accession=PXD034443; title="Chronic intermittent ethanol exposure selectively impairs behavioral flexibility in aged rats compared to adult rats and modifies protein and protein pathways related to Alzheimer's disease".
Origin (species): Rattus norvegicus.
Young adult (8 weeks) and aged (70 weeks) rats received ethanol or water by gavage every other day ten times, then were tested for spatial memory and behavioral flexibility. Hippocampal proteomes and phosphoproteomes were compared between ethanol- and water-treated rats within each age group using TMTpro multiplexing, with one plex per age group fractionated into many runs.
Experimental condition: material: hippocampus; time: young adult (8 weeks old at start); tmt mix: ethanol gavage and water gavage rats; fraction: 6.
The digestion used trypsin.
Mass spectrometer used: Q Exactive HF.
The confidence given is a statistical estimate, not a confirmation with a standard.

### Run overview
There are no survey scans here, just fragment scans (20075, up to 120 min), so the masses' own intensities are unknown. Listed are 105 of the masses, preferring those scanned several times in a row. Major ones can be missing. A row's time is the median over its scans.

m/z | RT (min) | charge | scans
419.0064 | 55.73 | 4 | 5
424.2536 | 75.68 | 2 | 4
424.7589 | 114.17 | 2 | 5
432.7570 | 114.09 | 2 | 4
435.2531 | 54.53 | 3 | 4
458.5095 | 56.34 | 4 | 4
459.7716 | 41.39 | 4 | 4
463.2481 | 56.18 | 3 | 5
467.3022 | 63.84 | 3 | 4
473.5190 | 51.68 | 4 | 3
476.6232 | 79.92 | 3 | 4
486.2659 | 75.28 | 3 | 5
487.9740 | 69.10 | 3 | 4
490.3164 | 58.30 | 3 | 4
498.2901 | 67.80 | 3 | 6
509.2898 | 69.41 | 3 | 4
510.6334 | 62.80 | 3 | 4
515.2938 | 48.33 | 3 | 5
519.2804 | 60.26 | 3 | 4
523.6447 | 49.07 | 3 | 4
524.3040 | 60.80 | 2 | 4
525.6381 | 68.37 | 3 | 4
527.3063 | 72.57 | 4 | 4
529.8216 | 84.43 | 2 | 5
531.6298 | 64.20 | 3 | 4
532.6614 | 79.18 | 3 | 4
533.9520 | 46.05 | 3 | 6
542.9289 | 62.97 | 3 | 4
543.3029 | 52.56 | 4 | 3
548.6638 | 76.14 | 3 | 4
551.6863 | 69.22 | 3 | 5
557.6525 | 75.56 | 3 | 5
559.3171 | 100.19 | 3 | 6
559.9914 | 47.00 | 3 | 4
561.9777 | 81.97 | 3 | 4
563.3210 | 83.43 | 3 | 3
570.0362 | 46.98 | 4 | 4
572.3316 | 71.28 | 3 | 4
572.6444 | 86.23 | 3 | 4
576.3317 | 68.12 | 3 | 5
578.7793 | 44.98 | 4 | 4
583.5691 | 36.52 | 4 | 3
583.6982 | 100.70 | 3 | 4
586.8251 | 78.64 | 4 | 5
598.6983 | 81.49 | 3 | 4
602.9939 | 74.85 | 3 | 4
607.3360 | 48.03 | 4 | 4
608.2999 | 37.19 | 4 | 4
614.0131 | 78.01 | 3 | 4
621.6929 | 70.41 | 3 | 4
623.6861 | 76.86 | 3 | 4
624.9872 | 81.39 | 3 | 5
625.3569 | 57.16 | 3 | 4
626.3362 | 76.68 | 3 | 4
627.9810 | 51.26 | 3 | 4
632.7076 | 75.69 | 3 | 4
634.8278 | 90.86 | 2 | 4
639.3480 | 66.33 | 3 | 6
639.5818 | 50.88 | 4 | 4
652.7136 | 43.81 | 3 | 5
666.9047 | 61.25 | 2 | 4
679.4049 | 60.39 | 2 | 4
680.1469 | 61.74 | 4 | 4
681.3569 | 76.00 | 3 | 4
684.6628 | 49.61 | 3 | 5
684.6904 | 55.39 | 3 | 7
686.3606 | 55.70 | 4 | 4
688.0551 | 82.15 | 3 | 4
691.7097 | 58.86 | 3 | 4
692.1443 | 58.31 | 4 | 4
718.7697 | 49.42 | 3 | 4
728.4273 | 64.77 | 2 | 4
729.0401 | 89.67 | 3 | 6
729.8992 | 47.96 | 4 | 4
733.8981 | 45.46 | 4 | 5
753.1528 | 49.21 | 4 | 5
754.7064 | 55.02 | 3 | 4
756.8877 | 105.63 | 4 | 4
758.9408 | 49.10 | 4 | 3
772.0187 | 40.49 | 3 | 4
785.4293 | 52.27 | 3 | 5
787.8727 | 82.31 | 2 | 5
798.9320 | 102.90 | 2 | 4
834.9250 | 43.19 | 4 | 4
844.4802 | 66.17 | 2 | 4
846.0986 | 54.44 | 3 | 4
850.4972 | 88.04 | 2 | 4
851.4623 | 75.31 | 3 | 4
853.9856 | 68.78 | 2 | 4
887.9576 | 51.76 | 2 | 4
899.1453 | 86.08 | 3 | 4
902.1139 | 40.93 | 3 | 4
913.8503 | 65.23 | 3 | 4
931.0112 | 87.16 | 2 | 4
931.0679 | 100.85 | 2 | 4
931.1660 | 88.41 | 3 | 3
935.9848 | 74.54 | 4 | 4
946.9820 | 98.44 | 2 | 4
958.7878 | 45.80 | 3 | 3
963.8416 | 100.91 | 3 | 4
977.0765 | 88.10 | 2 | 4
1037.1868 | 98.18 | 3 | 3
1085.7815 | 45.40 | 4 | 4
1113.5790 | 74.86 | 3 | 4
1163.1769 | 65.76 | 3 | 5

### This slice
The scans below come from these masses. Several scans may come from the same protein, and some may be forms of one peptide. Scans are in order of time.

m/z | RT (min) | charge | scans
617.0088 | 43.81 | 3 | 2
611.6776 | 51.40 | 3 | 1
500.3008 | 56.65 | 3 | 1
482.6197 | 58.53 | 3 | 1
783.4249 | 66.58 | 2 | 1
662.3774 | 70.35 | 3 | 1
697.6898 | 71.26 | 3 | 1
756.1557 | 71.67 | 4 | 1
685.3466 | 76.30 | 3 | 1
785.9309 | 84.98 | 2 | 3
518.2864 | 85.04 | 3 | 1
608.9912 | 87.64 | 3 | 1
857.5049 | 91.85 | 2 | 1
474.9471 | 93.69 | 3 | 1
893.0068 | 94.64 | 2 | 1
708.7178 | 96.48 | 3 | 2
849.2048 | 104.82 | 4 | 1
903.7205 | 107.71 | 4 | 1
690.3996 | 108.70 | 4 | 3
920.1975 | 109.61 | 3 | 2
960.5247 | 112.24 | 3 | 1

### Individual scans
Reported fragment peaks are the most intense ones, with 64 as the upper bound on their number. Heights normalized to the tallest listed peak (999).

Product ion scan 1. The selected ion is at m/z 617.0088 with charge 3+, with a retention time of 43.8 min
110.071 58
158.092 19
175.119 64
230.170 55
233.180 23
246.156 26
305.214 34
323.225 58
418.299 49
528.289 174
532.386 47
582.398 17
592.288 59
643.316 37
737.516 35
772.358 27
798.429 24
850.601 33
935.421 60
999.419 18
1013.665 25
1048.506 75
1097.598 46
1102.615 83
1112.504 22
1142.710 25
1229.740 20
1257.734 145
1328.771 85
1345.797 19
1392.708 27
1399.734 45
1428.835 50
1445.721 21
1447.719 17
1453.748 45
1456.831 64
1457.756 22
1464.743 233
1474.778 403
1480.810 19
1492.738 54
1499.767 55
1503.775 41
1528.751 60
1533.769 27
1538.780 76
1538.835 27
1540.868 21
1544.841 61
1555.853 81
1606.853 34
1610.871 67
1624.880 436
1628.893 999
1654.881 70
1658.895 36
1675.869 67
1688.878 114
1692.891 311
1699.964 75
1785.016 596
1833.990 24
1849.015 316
Best match: (tmtpro)-K(tmtpro)LYEDAQM(ox)AR (strong, 90%)
Source protein: Rap guanine nucleotide exchange factor 2 (Rapgef2, F1M386)
Fragment ions: 158.092 is y1-NH3, 175.119 is y1, 246.156 is y2, 305.214 is intact tag, 528.289 is y5-CH4SO, 592.288 is y5, 643.316 is y6-CH4SO, 737.516 is b1, 772.358 is y7-CH4SO, 850.601 is b2, 935.421 is y8-CH4SO, 999.419 is y8, 1013.665 is b3, 1048.506 is y9-CH4SO, 1112.504 is y9, 1142.710 is b4, 1229.740 is a5, 1257.734 is b5, 1328.771 is b6, 1428.835 is a7, 1456.831 is b7, 1849.015 is precursor

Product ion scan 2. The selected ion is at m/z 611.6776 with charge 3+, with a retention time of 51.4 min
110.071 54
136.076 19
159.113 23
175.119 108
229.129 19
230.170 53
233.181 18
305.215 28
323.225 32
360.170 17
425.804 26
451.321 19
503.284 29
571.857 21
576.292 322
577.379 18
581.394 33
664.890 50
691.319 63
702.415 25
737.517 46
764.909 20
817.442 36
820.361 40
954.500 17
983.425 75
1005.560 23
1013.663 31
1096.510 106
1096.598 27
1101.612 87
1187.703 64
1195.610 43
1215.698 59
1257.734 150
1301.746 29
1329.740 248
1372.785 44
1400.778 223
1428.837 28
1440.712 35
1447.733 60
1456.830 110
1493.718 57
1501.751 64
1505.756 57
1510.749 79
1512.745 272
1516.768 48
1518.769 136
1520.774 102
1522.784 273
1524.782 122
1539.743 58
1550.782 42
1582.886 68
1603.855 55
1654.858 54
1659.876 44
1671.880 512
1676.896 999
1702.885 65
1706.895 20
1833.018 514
Against scan 1, the neutral mass is about 15.99 Da lighter. Shared peaks include scan 1's b1, b3, b5, b7 and y1. Moved by the same mass: that scan's y5 to 576.292, y8 to 983.425, y9 to 1096.510.
Best match: (tmtpro)-K(tmtpro)LYEDAQMAR (very strong, 99%)
Source protein: Rap guanine nucleotide exchange factor 2 (Rapgef2, F1M386)
Fragment ions: 136.076 is imm. Y, 175.119 is y1, 229.129 is y2-NH3, 305.215 is intact tag, 360.170 is y3-NH3, 425.804 is b2^2+, 571.857 is b4^2+, 576.292 is y5, 664.890 is b6^2+, 691.319 is y6, 737.517 is b1, 820.361 is y7, 983.425 is y8, 1013.663 is b3, 1096.510 is y9, 1257.734 is b5, 1428.837 is a7, 1456.830 is b7, 1833.018 is precursor

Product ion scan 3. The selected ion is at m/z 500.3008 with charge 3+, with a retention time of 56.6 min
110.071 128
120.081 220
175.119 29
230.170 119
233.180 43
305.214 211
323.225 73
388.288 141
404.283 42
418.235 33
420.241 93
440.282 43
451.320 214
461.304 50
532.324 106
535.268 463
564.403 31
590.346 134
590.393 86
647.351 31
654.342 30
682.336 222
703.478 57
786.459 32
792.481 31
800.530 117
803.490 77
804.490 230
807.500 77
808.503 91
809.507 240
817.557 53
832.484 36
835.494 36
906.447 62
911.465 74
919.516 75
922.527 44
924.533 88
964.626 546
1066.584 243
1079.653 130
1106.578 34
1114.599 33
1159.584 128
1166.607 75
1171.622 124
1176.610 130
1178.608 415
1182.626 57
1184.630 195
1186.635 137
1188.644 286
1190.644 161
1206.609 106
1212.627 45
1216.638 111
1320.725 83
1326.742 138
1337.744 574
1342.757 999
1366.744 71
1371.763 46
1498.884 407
Best match: (tmtpro)-DDFPLRK(tmtpro) (very strong, 98%)
Source protein: Histone deacetylase 4 (Hdac4, Q99P99)
Fragment ions: 120.081 is imm. F, 305.214 is intact tag, 420.241 is b1, 451.320 is y1, 535.268 is b2, 590.393 is y2-NH3, 654.342 is a3, 682.336 is b3, 703.478 is y3-NH3, 800.530 is y4-NH3, 817.557 is y4, 964.626 is y5, 1079.653 is y6, 1498.884 is precursor

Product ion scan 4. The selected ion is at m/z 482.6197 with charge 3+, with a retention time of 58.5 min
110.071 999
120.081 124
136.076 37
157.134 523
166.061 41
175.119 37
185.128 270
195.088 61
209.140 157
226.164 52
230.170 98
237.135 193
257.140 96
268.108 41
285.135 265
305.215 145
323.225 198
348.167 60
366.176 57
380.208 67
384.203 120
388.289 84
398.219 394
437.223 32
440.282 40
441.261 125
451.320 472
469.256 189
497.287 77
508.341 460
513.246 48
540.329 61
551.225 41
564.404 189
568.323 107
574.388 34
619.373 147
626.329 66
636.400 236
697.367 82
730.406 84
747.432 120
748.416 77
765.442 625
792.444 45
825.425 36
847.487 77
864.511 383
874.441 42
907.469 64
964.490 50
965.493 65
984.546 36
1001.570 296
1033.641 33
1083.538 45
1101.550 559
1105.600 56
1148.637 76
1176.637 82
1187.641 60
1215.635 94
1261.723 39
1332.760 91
Best match: LALFHVEQGK(tmtpro) (very strong, 99%)
Source protein: Isoaspartyl peptidase/L-asparaginase (Asrgl1, Q8VI04)
Fragment ions: 110.071 is imm. H, 120.081 is imm. F, 157.134 is a2, 185.128 is b2, 209.140 is internal HV-CO, 226.164 is y1^2+, 237.135 is internal HV, 257.140 is internal FH-CO, 285.135 is internal FH, 305.215 is intact tag, 348.167 is internal HVE-H2O, 366.176 is internal HVE, 384.203 is internal FHV, 398.219 is internal LFH, 451.320 is y1, 469.256 is internal ALFH, 497.287 is internal LFHV, 508.341 is y2, 513.246 is internal FHVE, 619.373 is y3-NH3, 636.400 is y3, 747.432 is y4-H2O, 748.416 is y4-NH3, 765.442 is y4, 792.444 is b7-H2O, 847.487 is y5-NH3, 864.511 is y5, 984.546 is y6-NH3, 1001.570 is y6, 1148.637 is y7, 1261.723 is y8, 1332.760 is y9

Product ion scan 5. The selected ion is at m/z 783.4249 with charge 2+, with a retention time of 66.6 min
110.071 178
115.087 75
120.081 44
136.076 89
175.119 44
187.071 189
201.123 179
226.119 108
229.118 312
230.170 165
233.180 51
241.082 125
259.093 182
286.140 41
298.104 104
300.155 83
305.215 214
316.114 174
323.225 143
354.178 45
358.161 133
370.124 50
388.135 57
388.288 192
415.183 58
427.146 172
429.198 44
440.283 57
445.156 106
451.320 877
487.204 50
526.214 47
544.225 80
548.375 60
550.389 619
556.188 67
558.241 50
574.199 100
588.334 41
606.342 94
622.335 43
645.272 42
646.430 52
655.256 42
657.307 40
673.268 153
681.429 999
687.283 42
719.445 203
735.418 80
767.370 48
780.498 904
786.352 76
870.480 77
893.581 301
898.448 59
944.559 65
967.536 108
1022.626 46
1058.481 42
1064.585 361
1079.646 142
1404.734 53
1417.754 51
Best match: VEEEGEIVMVK(tmtpro) (very strong, 99%)
Source protein: Rap guanine nucleotide exchange factor 2 (Rapgef2, F1M386)
Fragment ions: 187.071 is internal EG, 201.123 is a2, 229.118 is b2, 241.082 is internal EE-H2O, 259.093 is internal EE, 298.104 is internal EEG-H2O, 300.155 is internal GEI, 305.215 is intact tag, 316.114 is internal EEG, 358.161 is b3, 370.124 is internal EEE-H2O, 388.135 is internal EEE, 429.198 is internal EGEI, 445.156 is internal EEEG, 451.320 is y1, 487.204 is b4, 526.214 is b5-H2O, 544.225 is b5, 550.389 is y2, 645.272 is a6, 655.256 is b6-H2O, 673.268 is b6, 681.429 is y3, 780.498 is y4, 786.352 is b7, 893.581 is y5, 1022.626 is y6, 1079.646 is y7

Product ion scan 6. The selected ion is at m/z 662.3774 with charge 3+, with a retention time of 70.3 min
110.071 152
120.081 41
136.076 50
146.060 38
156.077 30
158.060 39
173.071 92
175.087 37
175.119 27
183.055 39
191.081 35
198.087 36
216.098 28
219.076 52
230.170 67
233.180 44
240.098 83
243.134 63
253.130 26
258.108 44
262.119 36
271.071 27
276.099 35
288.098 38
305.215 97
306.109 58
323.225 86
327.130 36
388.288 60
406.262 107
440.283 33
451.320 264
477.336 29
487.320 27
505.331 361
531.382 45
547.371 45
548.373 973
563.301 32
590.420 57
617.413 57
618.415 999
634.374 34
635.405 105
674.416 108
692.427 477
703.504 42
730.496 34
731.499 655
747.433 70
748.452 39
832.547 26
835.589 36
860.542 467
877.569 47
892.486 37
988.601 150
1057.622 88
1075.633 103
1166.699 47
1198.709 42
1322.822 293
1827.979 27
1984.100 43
Best match: (tmtpro)-TVIIEQSW(diox)GSPK(tmtpro) (strong, 90%)
Source protein: 60 kDa heat shock protein, mitochondrial (Hspd1, P63039)
Fragment ions: 198.087 is internal QS-H2O, 216.098 is internal QS, 240.098 is internal EQ-H2O, 243.134 is internal IE, 258.108 is internal EQ, 276.099 is internal W(diox)G, 288.098 is internal SW(diox)-H2O, 305.215 is intact tag, 306.109 is internal SW(diox), 406.262 is b1, 451.320 is y1, 477.336 is a2, 487.320 is b2-H2O, 505.331 is b2, 548.373 is y2, 563.301 is y7^2+, 590.420 is a3, 618.415 is b3, 635.405 is y3, 674.416 is y4-H2O, 692.427 is y4, 703.504 is a4, 731.499 is b4, 832.547 is a5, 860.542 is b5, 892.486 is y5-H2O, 988.601 is b6, 1057.622 is b7-H2O, 1075.633 is b7

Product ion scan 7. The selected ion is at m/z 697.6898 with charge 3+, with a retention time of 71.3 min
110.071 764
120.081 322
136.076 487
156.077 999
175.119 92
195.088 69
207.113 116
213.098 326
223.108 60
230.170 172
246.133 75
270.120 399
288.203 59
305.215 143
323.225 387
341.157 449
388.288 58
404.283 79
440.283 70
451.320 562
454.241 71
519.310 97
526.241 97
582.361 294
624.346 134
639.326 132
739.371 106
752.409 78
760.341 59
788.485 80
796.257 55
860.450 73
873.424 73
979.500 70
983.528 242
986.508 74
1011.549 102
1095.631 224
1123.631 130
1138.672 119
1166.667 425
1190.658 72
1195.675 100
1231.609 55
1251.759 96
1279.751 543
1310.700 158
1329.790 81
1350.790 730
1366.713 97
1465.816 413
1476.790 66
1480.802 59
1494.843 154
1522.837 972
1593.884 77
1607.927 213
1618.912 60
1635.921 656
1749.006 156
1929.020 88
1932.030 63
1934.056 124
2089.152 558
Best match: FSPGAHYLLTGSYDMK(tmtpro) (moderate, 80%); other (very weak, 20%)
Source protein: WD repeat domain 47 (Wdr47, G3V9M3), if the peptide is right
Fragment ions: 110.071 is imm. H, 120.081 is imm. F, 136.076 is imm. Y, 207.113 is a2, 305.215 is intact tag, 451.320 is y1, 526.241 is internal PGAHY, 582.361 is y2, 639.326 is internal PGAHYL, 760.341 is b7, 860.450 is y4, 873.424 is b8, 986.508 is b9, 1231.609 is b12

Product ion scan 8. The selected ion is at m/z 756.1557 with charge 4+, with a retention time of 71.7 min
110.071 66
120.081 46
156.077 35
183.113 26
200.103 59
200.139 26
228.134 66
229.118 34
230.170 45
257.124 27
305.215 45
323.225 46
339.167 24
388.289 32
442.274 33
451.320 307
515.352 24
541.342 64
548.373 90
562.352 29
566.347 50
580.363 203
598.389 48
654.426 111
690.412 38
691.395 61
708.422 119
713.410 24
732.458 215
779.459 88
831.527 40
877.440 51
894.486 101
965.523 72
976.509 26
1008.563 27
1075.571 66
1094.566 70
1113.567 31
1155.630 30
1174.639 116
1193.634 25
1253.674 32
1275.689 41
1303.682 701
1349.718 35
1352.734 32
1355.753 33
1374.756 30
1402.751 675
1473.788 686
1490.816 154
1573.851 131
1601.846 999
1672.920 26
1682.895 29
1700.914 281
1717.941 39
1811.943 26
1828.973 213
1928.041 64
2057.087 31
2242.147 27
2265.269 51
Best match: (tmtpro)-RQEVEEVEVAQVQVEADAQEK(tmtpro) (very strong, 99%)
Source protein: Potassium channel tetramerization domain containing 17 (Kctd17, A0A8I6AKZ1)
Fragment ions: 200.103 is internal AQ, 200.139 is internal QV-CO, 228.134 is internal QV, 229.118 is internal EV, 305.215 is intact tag, 451.320 is y1, 562.352 is y2-H2O, 580.363 is y2, 690.412 is y3-H2O, 691.395 is y3-NH3, 708.422 is y3, 779.459 is y4, 894.486 is y5, 965.523 is y6, 1075.571 is b6, 1094.566 is y7, 1113.567 is b17-NH3^2+, 1174.639 is b7, 1193.634 is y8, 1275.689 is a8, 1303.682 is b8, 1374.756 is a9, 1402.751 is b9, 1473.788 is b10, 1573.851 is a11, 1601.846 is b11, 1672.920 is a12, 1682.895 is b12-H2O, 1700.914 is b12, 1811.943 is b13-NH3, 1828.973 is b13, 1928.041 is b14, 2057.087 is b15

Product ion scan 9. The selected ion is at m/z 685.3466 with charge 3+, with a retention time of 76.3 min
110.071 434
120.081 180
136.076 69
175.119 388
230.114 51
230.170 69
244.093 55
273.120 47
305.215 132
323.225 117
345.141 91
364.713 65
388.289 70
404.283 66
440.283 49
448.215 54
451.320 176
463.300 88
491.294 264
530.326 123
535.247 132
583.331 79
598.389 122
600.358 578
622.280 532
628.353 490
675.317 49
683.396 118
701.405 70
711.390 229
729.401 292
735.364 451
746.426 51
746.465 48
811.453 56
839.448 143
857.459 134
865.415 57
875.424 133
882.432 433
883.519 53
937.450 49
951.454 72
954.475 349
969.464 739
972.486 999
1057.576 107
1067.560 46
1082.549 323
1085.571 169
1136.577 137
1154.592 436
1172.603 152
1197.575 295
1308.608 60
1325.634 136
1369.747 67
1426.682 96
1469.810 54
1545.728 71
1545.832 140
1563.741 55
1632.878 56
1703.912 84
Best match: (tmtpro)-WHTQDLSFLSSSADR (very strong, 99%)
Source protein: WD repeat domain 47 (Wdr47, G3V9M3)
Fragment ions: 110.071 is imm. H, 120.081 is imm. F, 175.119 is y1, 230.114 is internal TQ, 244.093 is internal QD, 273.120 is y2-NH3, 305.215 is intact tag, 345.141 is internal TQD, 448.215 is y4, 463.300 is a1, 491.294 is b1, 535.247 is y5, 600.358 is a2, 622.280 is y6, 628.353 is b2, 701.405 is a3, 711.390 is b3-H2O, 729.401 is b3, 735.364 is y7, 839.448 is b4-H2O, 857.459 is b4, 882.432 is y8, 951.454 is y9-H2O, 954.475 is b5-H2O, 969.464 is y9, 972.486 is b5, 1057.576 is a6, 1067.560 is b6-H2O, 1082.549 is y10, 1085.571 is b6, 1154.592 is b7-H2O, 1172.603 is b7, 1197.575 is y11, 1308.608 is y12-NH3, 1325.634 is y12, 1426.682 is y13, 1545.728 is y14-H2O, 1563.741 is y14

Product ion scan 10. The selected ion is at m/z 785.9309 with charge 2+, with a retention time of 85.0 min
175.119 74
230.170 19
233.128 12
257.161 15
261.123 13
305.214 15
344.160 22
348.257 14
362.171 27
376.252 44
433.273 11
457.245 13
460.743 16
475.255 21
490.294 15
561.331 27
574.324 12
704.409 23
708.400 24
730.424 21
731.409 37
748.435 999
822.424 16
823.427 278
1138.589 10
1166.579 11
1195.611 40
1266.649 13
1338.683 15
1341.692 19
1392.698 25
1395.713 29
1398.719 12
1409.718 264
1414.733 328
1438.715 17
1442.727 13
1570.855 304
Best match: (tmtpro)-AGGAFDPYTLVR (very strong, 99%)
Source protein: Synaptogyrin-1 (Syngr1, Q62876)
Fragment ions: 175.119 is y1, 233.128 is internal PY-CO, 257.161 is y2-NH3, 261.123 is internal PY, 305.214 is intact tag, 344.160 is internal PYT-H2O, 348.257 is a1, 362.171 is internal PYT, 376.252 is b1, 433.273 is b2, 475.255 is internal PYTL, 490.294 is b3, 561.331 is b4, 574.324 is internal PYTLV, 708.400 is b5, 730.424 is y6-H2O, 731.409 is y6-NH3, 748.435 is y6, 823.427 is b6, 1138.589 is y10, 1166.579 is b9-H2O, 1195.611 is y11, 1570.855 is precursor

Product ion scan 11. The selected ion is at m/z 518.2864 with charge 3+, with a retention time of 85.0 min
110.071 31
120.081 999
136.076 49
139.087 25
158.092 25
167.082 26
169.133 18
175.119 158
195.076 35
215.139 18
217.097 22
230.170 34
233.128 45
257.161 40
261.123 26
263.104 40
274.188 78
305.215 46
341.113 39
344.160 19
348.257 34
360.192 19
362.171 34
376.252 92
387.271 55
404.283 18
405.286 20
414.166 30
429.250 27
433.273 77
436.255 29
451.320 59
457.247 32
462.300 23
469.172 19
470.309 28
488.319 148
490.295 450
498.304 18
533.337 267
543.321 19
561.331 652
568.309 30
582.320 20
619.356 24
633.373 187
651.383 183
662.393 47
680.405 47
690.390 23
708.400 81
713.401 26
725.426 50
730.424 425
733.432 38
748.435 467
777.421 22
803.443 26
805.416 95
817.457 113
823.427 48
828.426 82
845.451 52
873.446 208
Best match: (tmtpro)-AGGAFD(-h2o)PYTLVR (weak, 40%); (tmtpro)-AGGAFDPYT(-h2o)LVR (very weak, 25%); other (very weak, 35%)
The site of the modification is ambiguous.
Source protein: Synaptogyrin-1 (Syngr1, Q62876), if the peptide is right
Fragment ions (best match): 120.081 is imm. F, 136.076 is imm. Y, 158.092 is y1-NH3, 167.082 is internal D(-h2o)P-CO, 175.119 is y1, 195.076 is internal D(-h2o)P, 215.139 is internal TL, 233.128 is internal PY-CO, 257.161 is y2-NH3, 261.123 is internal PY, 274.188 is y2, 305.215 is intact tag, 344.160 is internal PYT-H2O, 348.257 is a1, 362.171 is internal PYT, 376.252 is b1, 387.271 is y3, 433.273 is b2, 462.300 is a3, 470.309 is y4-H2O, 488.319 is y4, 490.295 is b3, 533.337 is a4, 543.321 is b4-H2O, 561.331 is b4, 633.373 is y5-H2O, 651.383 is y5, 680.405 is a5, 690.390 is b5-H2O, 708.400 is b5, 730.424 is y6-H2O, 748.435 is y6, 777.421 is a6, 805.416 is b6, 828.426 is y7-NH3, 845.451 is y7

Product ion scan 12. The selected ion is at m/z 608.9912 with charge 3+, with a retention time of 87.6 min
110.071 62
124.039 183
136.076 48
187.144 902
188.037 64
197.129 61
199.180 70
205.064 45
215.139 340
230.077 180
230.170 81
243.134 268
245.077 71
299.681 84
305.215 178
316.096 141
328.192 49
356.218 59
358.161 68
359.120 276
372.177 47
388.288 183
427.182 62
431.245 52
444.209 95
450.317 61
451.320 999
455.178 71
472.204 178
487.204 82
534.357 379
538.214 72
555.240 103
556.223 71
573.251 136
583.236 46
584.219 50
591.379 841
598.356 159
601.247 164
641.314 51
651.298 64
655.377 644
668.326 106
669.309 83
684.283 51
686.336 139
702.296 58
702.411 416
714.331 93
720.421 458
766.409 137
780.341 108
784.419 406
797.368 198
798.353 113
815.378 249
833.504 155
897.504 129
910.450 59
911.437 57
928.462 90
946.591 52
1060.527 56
Best match: TLNDELEIIEGM(ox)K(tmtpro) (very strong, 99%)
Source protein: 60 kDa heat shock protein, mitochondrial (Hspd1, P63039)
Fragment ions: 187.144 is a2, 197.129 is b2-H2O, 205.064 is internal GM(ox), 215.139 is b2, 230.077 is internal ND, 243.134 is internal EL, 245.077 is internal DE, 299.681 is y2^2+, 305.215 is intact tag, 328.192 is y3^2+, 356.218 is internal LEI, 358.161 is internal DEL, 359.120 is internal NDE, 372.177 is internal ELE, 427.182 is b4-NH3, 444.209 is b4, 451.320 is y1, 472.204 is internal LNDE, 487.204 is internal DELE, 534.357 is y2-CH4SO, 555.240 is b5-H2O, 556.223 is b5-NH3, 573.251 is b5, 591.379 is y3-CH4SO, 598.356 is y2, 655.377 is y3, 668.326 is b6-H2O, 669.309 is b6-NH3, 686.336 is b6, 720.421 is y4-CH4SO, 766.409 is y4-H2O, 784.419 is y4, 797.368 is b7-H2O, 798.353 is b7-NH3, 815.378 is b7, 833.504 is y5-CH4SO, 897.504 is y5, 910.450 is b8-H2O, 911.437 is b8-NH3, 928.462 is b8, 946.591 is y6-CH4SO

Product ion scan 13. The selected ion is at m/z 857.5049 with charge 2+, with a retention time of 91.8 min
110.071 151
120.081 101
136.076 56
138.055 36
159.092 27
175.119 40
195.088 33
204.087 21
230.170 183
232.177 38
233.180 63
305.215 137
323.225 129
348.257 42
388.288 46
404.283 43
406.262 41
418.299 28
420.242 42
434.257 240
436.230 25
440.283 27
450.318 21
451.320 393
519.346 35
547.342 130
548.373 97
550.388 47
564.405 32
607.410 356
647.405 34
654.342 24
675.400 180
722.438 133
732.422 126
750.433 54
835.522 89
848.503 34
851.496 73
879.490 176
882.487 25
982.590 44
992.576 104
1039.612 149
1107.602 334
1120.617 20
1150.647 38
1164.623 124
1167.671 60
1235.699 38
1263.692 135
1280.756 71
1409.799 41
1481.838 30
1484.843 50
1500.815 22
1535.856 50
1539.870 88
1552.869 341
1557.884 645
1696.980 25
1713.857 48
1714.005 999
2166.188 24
Best match: (tmtpro)-ELQGFLDGVK(tmtpro) (very strong, 99%)
Source protein: Negative elongation factor complex member B (Nelfb, D4ACV0)
Fragment ions: 120.081 is imm. F, 305.215 is intact tag, 406.262 is a1, 434.257 is b1, 451.320 is y1, 519.346 is a2, 547.342 is b2, 550.388 is y2, 607.410 is y3, 647.405 is a3, 675.400 is b3, 722.438 is y4, 732.422 is b4, 835.522 is y5, 848.503 is precursor-H2O^2+, 851.496 is a5, 879.490 is b5, 982.590 is y6, 992.576 is b6, 1039.612 is y7, 1107.602 is b7, 1150.647 is y8-NH3, 1164.623 is b8, 1167.671 is y8, 1235.699 is a9, 1263.692 is b9, 1280.756 is y9, 1714.005 is precursor

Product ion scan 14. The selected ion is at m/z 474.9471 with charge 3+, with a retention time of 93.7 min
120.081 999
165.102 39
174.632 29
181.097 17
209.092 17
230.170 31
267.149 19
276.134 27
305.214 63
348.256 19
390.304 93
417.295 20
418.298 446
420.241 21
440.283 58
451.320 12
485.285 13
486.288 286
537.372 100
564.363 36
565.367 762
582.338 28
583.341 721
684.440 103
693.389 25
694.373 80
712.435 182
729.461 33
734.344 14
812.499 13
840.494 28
Best match: unidentified

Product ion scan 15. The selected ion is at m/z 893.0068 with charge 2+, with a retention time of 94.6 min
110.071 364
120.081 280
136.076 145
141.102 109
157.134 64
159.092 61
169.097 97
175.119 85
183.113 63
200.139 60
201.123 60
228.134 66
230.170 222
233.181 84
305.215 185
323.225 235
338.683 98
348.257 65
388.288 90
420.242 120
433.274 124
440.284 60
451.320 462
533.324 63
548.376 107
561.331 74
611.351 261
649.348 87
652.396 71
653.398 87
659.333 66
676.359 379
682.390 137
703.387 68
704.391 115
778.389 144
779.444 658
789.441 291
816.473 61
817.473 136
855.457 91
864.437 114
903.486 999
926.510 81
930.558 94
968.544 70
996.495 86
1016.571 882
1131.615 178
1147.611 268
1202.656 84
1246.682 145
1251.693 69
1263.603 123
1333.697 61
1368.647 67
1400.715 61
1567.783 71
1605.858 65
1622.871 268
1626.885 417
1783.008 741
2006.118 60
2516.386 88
Best match: (tmtpro)-DIGNIISDAMK(tmtpro) (strong, 90%)
Source protein: 60 kDa heat shock protein, mitochondrial (Hspd1, P63039)
Fragment ions: 305.215 is intact tag, 420.242 is b1, 451.320 is y1, 533.324 is b2, 653.398 is y3, 704.391 is b4, 817.473 is b5, 855.457 is y5, 930.558 is b6, 968.544 is y6

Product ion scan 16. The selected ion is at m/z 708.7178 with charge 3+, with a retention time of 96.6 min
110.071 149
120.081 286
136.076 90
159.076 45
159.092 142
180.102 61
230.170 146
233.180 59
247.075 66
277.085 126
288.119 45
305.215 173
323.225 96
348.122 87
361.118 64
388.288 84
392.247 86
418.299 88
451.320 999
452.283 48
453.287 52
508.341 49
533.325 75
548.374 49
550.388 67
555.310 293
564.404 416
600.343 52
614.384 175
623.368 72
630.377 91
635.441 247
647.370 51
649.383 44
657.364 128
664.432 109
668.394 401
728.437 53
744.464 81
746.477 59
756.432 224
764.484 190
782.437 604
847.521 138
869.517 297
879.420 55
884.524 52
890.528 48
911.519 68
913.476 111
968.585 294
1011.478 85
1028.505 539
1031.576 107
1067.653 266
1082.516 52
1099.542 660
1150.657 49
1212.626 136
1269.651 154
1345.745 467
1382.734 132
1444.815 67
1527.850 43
Best match: (tmtpro)-SYLNMDAIM(ox)EAIK(tmtpro) with an M+1 precursor (very strong, 99%)
Source protein: Propionyl-CoA carboxylase alpha chain, mitochondrial (Pcca, P14882)
Fragment ions: 136.076 is imm. Y, 247.075 is internal MD, 277.085 is internal M(ox)E, 305.215 is intact tag, 348.122 is internal M(ox)EA, 361.118 is internal NMD, 392.247 is b1, 451.320 is y1, 555.310 is b2, 564.404 is y2, 635.441 is y3, 668.394 is b3, 746.477 is y4-H2O, 764.484 is y4, 782.437 is b4, 847.521 is y5-CH4SO, 911.519 is y5, 913.476 is b5, 1011.478 is b6-NH3, 1028.505 is b6, 1082.516 is b7-NH3, 1099.542 is b7, 1212.626 is b8

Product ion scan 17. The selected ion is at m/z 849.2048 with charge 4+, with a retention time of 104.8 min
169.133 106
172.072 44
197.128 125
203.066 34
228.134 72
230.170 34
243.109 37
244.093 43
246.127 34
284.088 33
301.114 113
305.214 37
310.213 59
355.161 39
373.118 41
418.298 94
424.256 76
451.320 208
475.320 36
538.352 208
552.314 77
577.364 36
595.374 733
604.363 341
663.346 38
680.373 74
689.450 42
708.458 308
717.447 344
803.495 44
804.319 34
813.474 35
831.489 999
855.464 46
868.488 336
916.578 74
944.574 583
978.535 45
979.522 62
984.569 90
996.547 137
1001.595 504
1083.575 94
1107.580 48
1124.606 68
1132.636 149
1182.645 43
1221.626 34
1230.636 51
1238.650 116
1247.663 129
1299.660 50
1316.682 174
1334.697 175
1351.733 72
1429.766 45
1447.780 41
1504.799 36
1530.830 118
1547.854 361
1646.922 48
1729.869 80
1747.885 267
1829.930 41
Best match: (tmtpro)-LGELNIGMDSLGNEVPVLNQQC(cam)LGSK(tmtpro) (very strong, 99%)
Source protein: WD repeat domain 47 (Wdr47, G3V9M3)
Fragment ions: 169.133 is internal VP-CO, 172.072 is internal GN, 197.128 is internal VP, 203.066 is internal DS, 228.134 is internal LN, 243.109 is internal NQ, 244.093 is internal NE, 301.114 is internal GNE, 305.214 is intact tag, 310.213 is internal PVL, 418.298 is b1, 424.256 is internal PVLN, 451.320 is y1, 475.320 is b2, 538.352 is y2, 552.314 is internal PVLNQ, 577.364 is y3-H2O, 595.374 is y3, 604.363 is b3, 680.373 is internal PVLNQQ, 689.450 is a4, 708.458 is y4, 717.447 is b4, 803.495 is a5, 813.474 is b5-H2O, 831.489 is b5, 868.488 is y5, 916.578 is a6, 944.574 is b6, 978.535 is y6-H2O, 979.522 is y6-NH3, 984.569 is b7-NH3, 996.547 is y6, 1001.595 is b7, 1107.580 is y7-NH3, 1124.606 is y7, 1132.636 is b8, 1221.626 is y8-NH3, 1230.636 is b9-NH3, 1238.650 is y8, 1247.663 is b9, 1316.682 is b10-H2O, 1334.697 is b10, 1351.733 is y9, 1429.766 is b11-H2O, 1447.780 is b11, 1504.799 is b12, 1530.830 is y11-NH3, 1547.854 is y11, 1646.922 is y12, 1729.869 is b14-H2O, 1747.885 is b14, 1829.930 is b15-NH3

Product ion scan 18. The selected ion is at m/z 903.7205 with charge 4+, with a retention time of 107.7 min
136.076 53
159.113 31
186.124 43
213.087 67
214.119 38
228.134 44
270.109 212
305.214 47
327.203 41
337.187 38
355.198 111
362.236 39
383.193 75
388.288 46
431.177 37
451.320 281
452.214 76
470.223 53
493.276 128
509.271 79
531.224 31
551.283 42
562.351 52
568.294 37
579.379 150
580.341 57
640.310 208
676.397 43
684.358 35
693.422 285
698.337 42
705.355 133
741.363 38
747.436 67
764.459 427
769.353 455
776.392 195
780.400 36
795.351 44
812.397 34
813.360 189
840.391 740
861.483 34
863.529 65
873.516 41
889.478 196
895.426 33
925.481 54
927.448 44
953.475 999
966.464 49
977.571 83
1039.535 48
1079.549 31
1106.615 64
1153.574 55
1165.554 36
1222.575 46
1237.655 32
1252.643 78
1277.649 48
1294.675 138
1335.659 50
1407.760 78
Best match: (tmtpro)-GMM(ox)EALPDGLSVEDILNVLGMENVANQK(tmtpro) (weak, 50%); (tmtpro)-GM(ox)MEALPDGLSVEDILNVLGMENVANQK(tmtpro) (weak, 50%)
The site of the modification is ambiguous.
Source protein: Secretogranin-2 (Scg2, P10362)
Fragment ions (best match): 186.124 is internal NV-CO, 213.087 is internal PD, 214.119 is internal NV, 228.134 is internal LN, 270.109 is internal PDG, 305.214 is intact tag, 327.203 is internal LNV, 362.236 is b1, 383.193 is internal LPDG, 431.177 is internal SVED, 451.320 is y1, 470.223 is internal PDGLS, 493.276 is b2, 562.351 is y2-NH3, 579.379 is y2, 640.310 is b3, 676.397 is y3-NH3, 693.422 is y3, 705.355 is b4-CH4SO, 741.363 is a4, 747.436 is y4-NH3, 764.459 is y4, 769.353 is b4, 776.392 is b5-CH4SO, 812.397 is a5, 840.391 is b5, 863.529 is y5, 889.478 is b6-CH4SO, 925.481 is a6, 953.475 is b6, 977.571 is y6, 1106.615 is y7, 1165.554 is b8, 1222.575 is b9, 1237.655 is y8, 1277.649 is y9-NH3, 1294.675 is y9, 1335.659 is b10, 1407.760 is y10

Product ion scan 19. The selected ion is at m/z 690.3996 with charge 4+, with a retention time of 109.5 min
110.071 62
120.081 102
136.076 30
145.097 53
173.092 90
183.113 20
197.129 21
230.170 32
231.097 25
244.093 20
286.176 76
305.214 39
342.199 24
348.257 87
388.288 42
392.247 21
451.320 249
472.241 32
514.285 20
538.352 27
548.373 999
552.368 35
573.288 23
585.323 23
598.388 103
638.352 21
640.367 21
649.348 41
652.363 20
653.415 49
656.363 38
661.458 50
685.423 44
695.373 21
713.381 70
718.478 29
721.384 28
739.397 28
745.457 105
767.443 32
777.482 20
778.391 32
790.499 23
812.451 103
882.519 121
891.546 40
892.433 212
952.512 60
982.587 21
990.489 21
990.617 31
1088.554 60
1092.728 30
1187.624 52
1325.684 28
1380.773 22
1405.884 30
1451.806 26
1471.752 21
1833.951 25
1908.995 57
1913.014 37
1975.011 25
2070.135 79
Best match: TALLDAAGVASLLTTAEAVVTEIPK(tmtpro) (very strong, 99%)
Source protein: 60 kDa heat shock protein, mitochondrial (Hspd1, P63039)
Fragment ions: 145.097 is a2, 173.092 is b2, 231.097 is internal TE, 286.176 is b3, 305.214 is intact tag, 342.199 is internal LLD, 451.320 is y1, 514.285 is b5, 548.373 is y2, 585.323 is b6, 638.352 is b7-H2O, 656.363 is b7, 661.458 is y3, 695.373 is b8-H2O, 713.381 is b8, 790.499 is y4, 812.451 is b9, 891.546 is y5, 952.512 is b11-H2O, 990.617 is y6, 1380.773 is b15-H2O, 1451.806 is b16-H2O

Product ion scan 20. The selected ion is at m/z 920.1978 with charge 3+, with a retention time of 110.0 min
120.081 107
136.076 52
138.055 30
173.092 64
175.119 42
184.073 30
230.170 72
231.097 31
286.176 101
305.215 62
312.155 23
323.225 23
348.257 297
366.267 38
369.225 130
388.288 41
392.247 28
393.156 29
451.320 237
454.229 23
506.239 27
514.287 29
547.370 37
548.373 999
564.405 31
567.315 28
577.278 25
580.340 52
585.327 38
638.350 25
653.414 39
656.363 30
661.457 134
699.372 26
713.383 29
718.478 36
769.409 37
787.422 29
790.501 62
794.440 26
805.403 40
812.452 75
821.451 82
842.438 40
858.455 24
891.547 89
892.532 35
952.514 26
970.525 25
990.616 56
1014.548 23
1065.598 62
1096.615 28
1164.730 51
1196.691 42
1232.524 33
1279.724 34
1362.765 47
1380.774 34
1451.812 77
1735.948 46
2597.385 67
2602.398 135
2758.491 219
The same neutral mass as scan 19, at another charge. Recurring here: that scan's b8, b9, y1, y2, y3, y4, y5 and y6.
Best match: TALLDAAGVASLLTTAEAVVTEIPK(tmtpro) (very strong, 99%)
Source protein: 60 kDa heat shock protein, mitochondrial (Hspd1, P63039)
Fragment ions: 173.092 is b2, 231.097 is internal TE, 286.176 is b3, 305.215 is intact tag, 451.320 is y1, 514.287 is b5, 548.373 is y2, 567.315 is b6-H2O, 585.327 is b6, 638.350 is b7-H2O, 656.363 is b7, 661.457 is y3, 713.383 is b8, 790.501 is y4, 794.440 is b9-H2O, 812.452 is b9, 891.547 is y5, 952.514 is b11-H2O, 970.525 is b11, 990.616 is y6, 1065.598 is b12-H2O, 1196.691 is b13, 1279.724 is b14-H2O, 1380.774 is b15-H2O, 1451.812 is b16-H2O

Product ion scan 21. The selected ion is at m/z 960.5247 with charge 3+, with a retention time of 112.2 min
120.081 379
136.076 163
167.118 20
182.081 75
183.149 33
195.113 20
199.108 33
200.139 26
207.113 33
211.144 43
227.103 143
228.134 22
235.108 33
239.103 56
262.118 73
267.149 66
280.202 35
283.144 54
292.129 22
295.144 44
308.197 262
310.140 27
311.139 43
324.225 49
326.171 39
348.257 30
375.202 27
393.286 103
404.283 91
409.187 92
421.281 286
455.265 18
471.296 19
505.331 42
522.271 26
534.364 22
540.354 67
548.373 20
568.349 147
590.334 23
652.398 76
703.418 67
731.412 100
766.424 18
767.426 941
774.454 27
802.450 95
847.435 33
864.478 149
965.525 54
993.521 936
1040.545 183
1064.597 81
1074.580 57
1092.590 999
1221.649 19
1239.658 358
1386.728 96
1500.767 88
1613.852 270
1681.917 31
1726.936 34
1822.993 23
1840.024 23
Best match: (tmtpro)-VTFDPEVFFNILLPPIIFYAGY (very strong, 99%)
Source protein: Sodium/hydrogen exchanger 6 (Slc9a6, D3ZJ86)
Fragment ions: 120.081 is imm. F, 136.076 is imm. Y, 167.118 is internal PP-CO, 182.081 is y1, 183.149 is internal LP-CO, 195.113 is internal PP, 199.108 is internal PE-CO, 200.139 is internal NI-CO, 207.113 is internal YA-CO, 211.144 is internal LP, 227.103 is internal PE, 228.134 is internal NI, 235.108 is internal YA, 239.103 is y2, 262.118 is internal FN, 267.149 is internal FF-CO, 283.144 is internal FY-CO, 292.129 is y3-H2O, 295.144 is internal FF, 308.197 is internal LPP, 310.140 is y3, 311.139 is internal FY, 324.225 is internal LLP, 326.171 is internal PEV, 375.202 is internal FNI, 404.283 is b1, 409.187 is internal FFN, 421.281 is internal LLPP, 471.296 is internal PIIF, 505.331 is b2, 522.271 is internal FFNI, 568.349 is internal PPIIF, 652.398 is b3, 731.412 is internal PPIIFY, 767.426 is b4, 864.478 is b5, 965.525 is a6, 993.521 is b6, 1040.545 is y9, 1064.597 is a7, 1074.580 is b7-H2O, 1092.590 is b7, 1221.649 is b8-H2O, 1239.658 is b8, 1386.728 is b9, 1500.767 is b10, 1613.852 is b11, 1726.936 is b12, 1822.993 is b13-NH3, 1840.024 is b13

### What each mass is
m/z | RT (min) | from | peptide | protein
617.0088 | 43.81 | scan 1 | (tmtpro)-K(tmtpro)LYEDAQM(ox)AR | Rapgef2
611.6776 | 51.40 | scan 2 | (tmtpro)-K(tmtpro)LYEDAQMAR | Rapgef2
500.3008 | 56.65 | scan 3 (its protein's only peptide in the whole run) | (tmtpro)-DDFPLRK(tmtpro) | Hdac4 (rests on one peptide)
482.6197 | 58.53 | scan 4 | LALFHVEQGK(tmtpro) | Asrgl1
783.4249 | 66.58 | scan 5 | VEEEGEIVMVK(tmtpro) | Rapgef2
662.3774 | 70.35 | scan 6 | (tmtpro)-TVIIEQSW(diox)GSPK(tmtpro) | Hspd1
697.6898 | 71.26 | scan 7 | FSPGAHYLLTGSYDMK(tmtpro) (uncertain) | Wdr47, if the peptide is right
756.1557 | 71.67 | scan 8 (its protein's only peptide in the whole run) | (tmtpro)-RQEVEEVEVAQVQVEADAQEK(tmtpro) | Kctd17 (rests on one peptide)
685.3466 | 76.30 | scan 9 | (tmtpro)-WHTQDLSFLSSSADR | Wdr47
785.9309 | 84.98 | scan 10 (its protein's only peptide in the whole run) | (tmtpro)-AGGAFDPYTLVR | Syngr1 (rests on one peptide)
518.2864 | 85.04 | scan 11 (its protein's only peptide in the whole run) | (tmtpro)-AGGAFD(-h2o)PYTLVR (only a guess) | Syngr1, if the peptide is right (rests on one peptide)
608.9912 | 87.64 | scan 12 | TLNDELEIIEGM(ox)K(tmtpro) | Hspd1
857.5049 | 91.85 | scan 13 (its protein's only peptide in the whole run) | (tmtpro)-ELQGFLDGVK(tmtpro) | Nelfb (rests on one peptide)
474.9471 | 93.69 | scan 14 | unlabelled | -
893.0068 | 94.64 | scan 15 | (tmtpro)-DIGNIISDAMK(tmtpro) | Hspd1
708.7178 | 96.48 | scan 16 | (tmtpro)-SYLNMDAIM(ox)EAIK(tmtpro) with an M+1 precursor | Pcca
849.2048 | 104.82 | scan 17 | (tmtpro)-LGELNIGMDSLGNEVPVLNQQC(cam)LGSK(tmtpro) | Wdr47
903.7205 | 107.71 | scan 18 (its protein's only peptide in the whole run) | (tmtpro)-GMM(ox)EALPDGLSVEDILNVLGMENVANQK(tmtpro) (site uncertain) | Scg2 (rests on one peptide)
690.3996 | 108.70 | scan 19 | TALLDAAGVASLLTTAEAVVTEIPK(tmtpro) | Hspd1
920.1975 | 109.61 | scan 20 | TALLDAAGVASLLTTAEAVVTEIPK(tmtpro) | Hspd1
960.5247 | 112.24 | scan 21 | (tmtpro)-VTFDPEVFFNILLPPIIFYAGY | Slc9a6

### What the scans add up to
- Scans 1, 2 and 5: 2 peptides of Rap guanine nucleotide exchange factor 2 (Rapgef2, F1M386). These scans cover residues 245-255 and 966-975 of its 1496 residues.
- Scans 6, 12, 15, 19 and 20: 4 peptides of 60 kDa heat shock protein, mitochondrial (Hspd1, P63039). These scans cover residues 61-72, 181-191, 206-218 and 527-551 of its 573 residues.
- Scans 9 and 17: 2 peptides of WD repeat domain 47 (Wdr47, G3V9M3). These scans cover residues 492-517 and 905-919 of its 928 residues. Scan 7 may belong here too.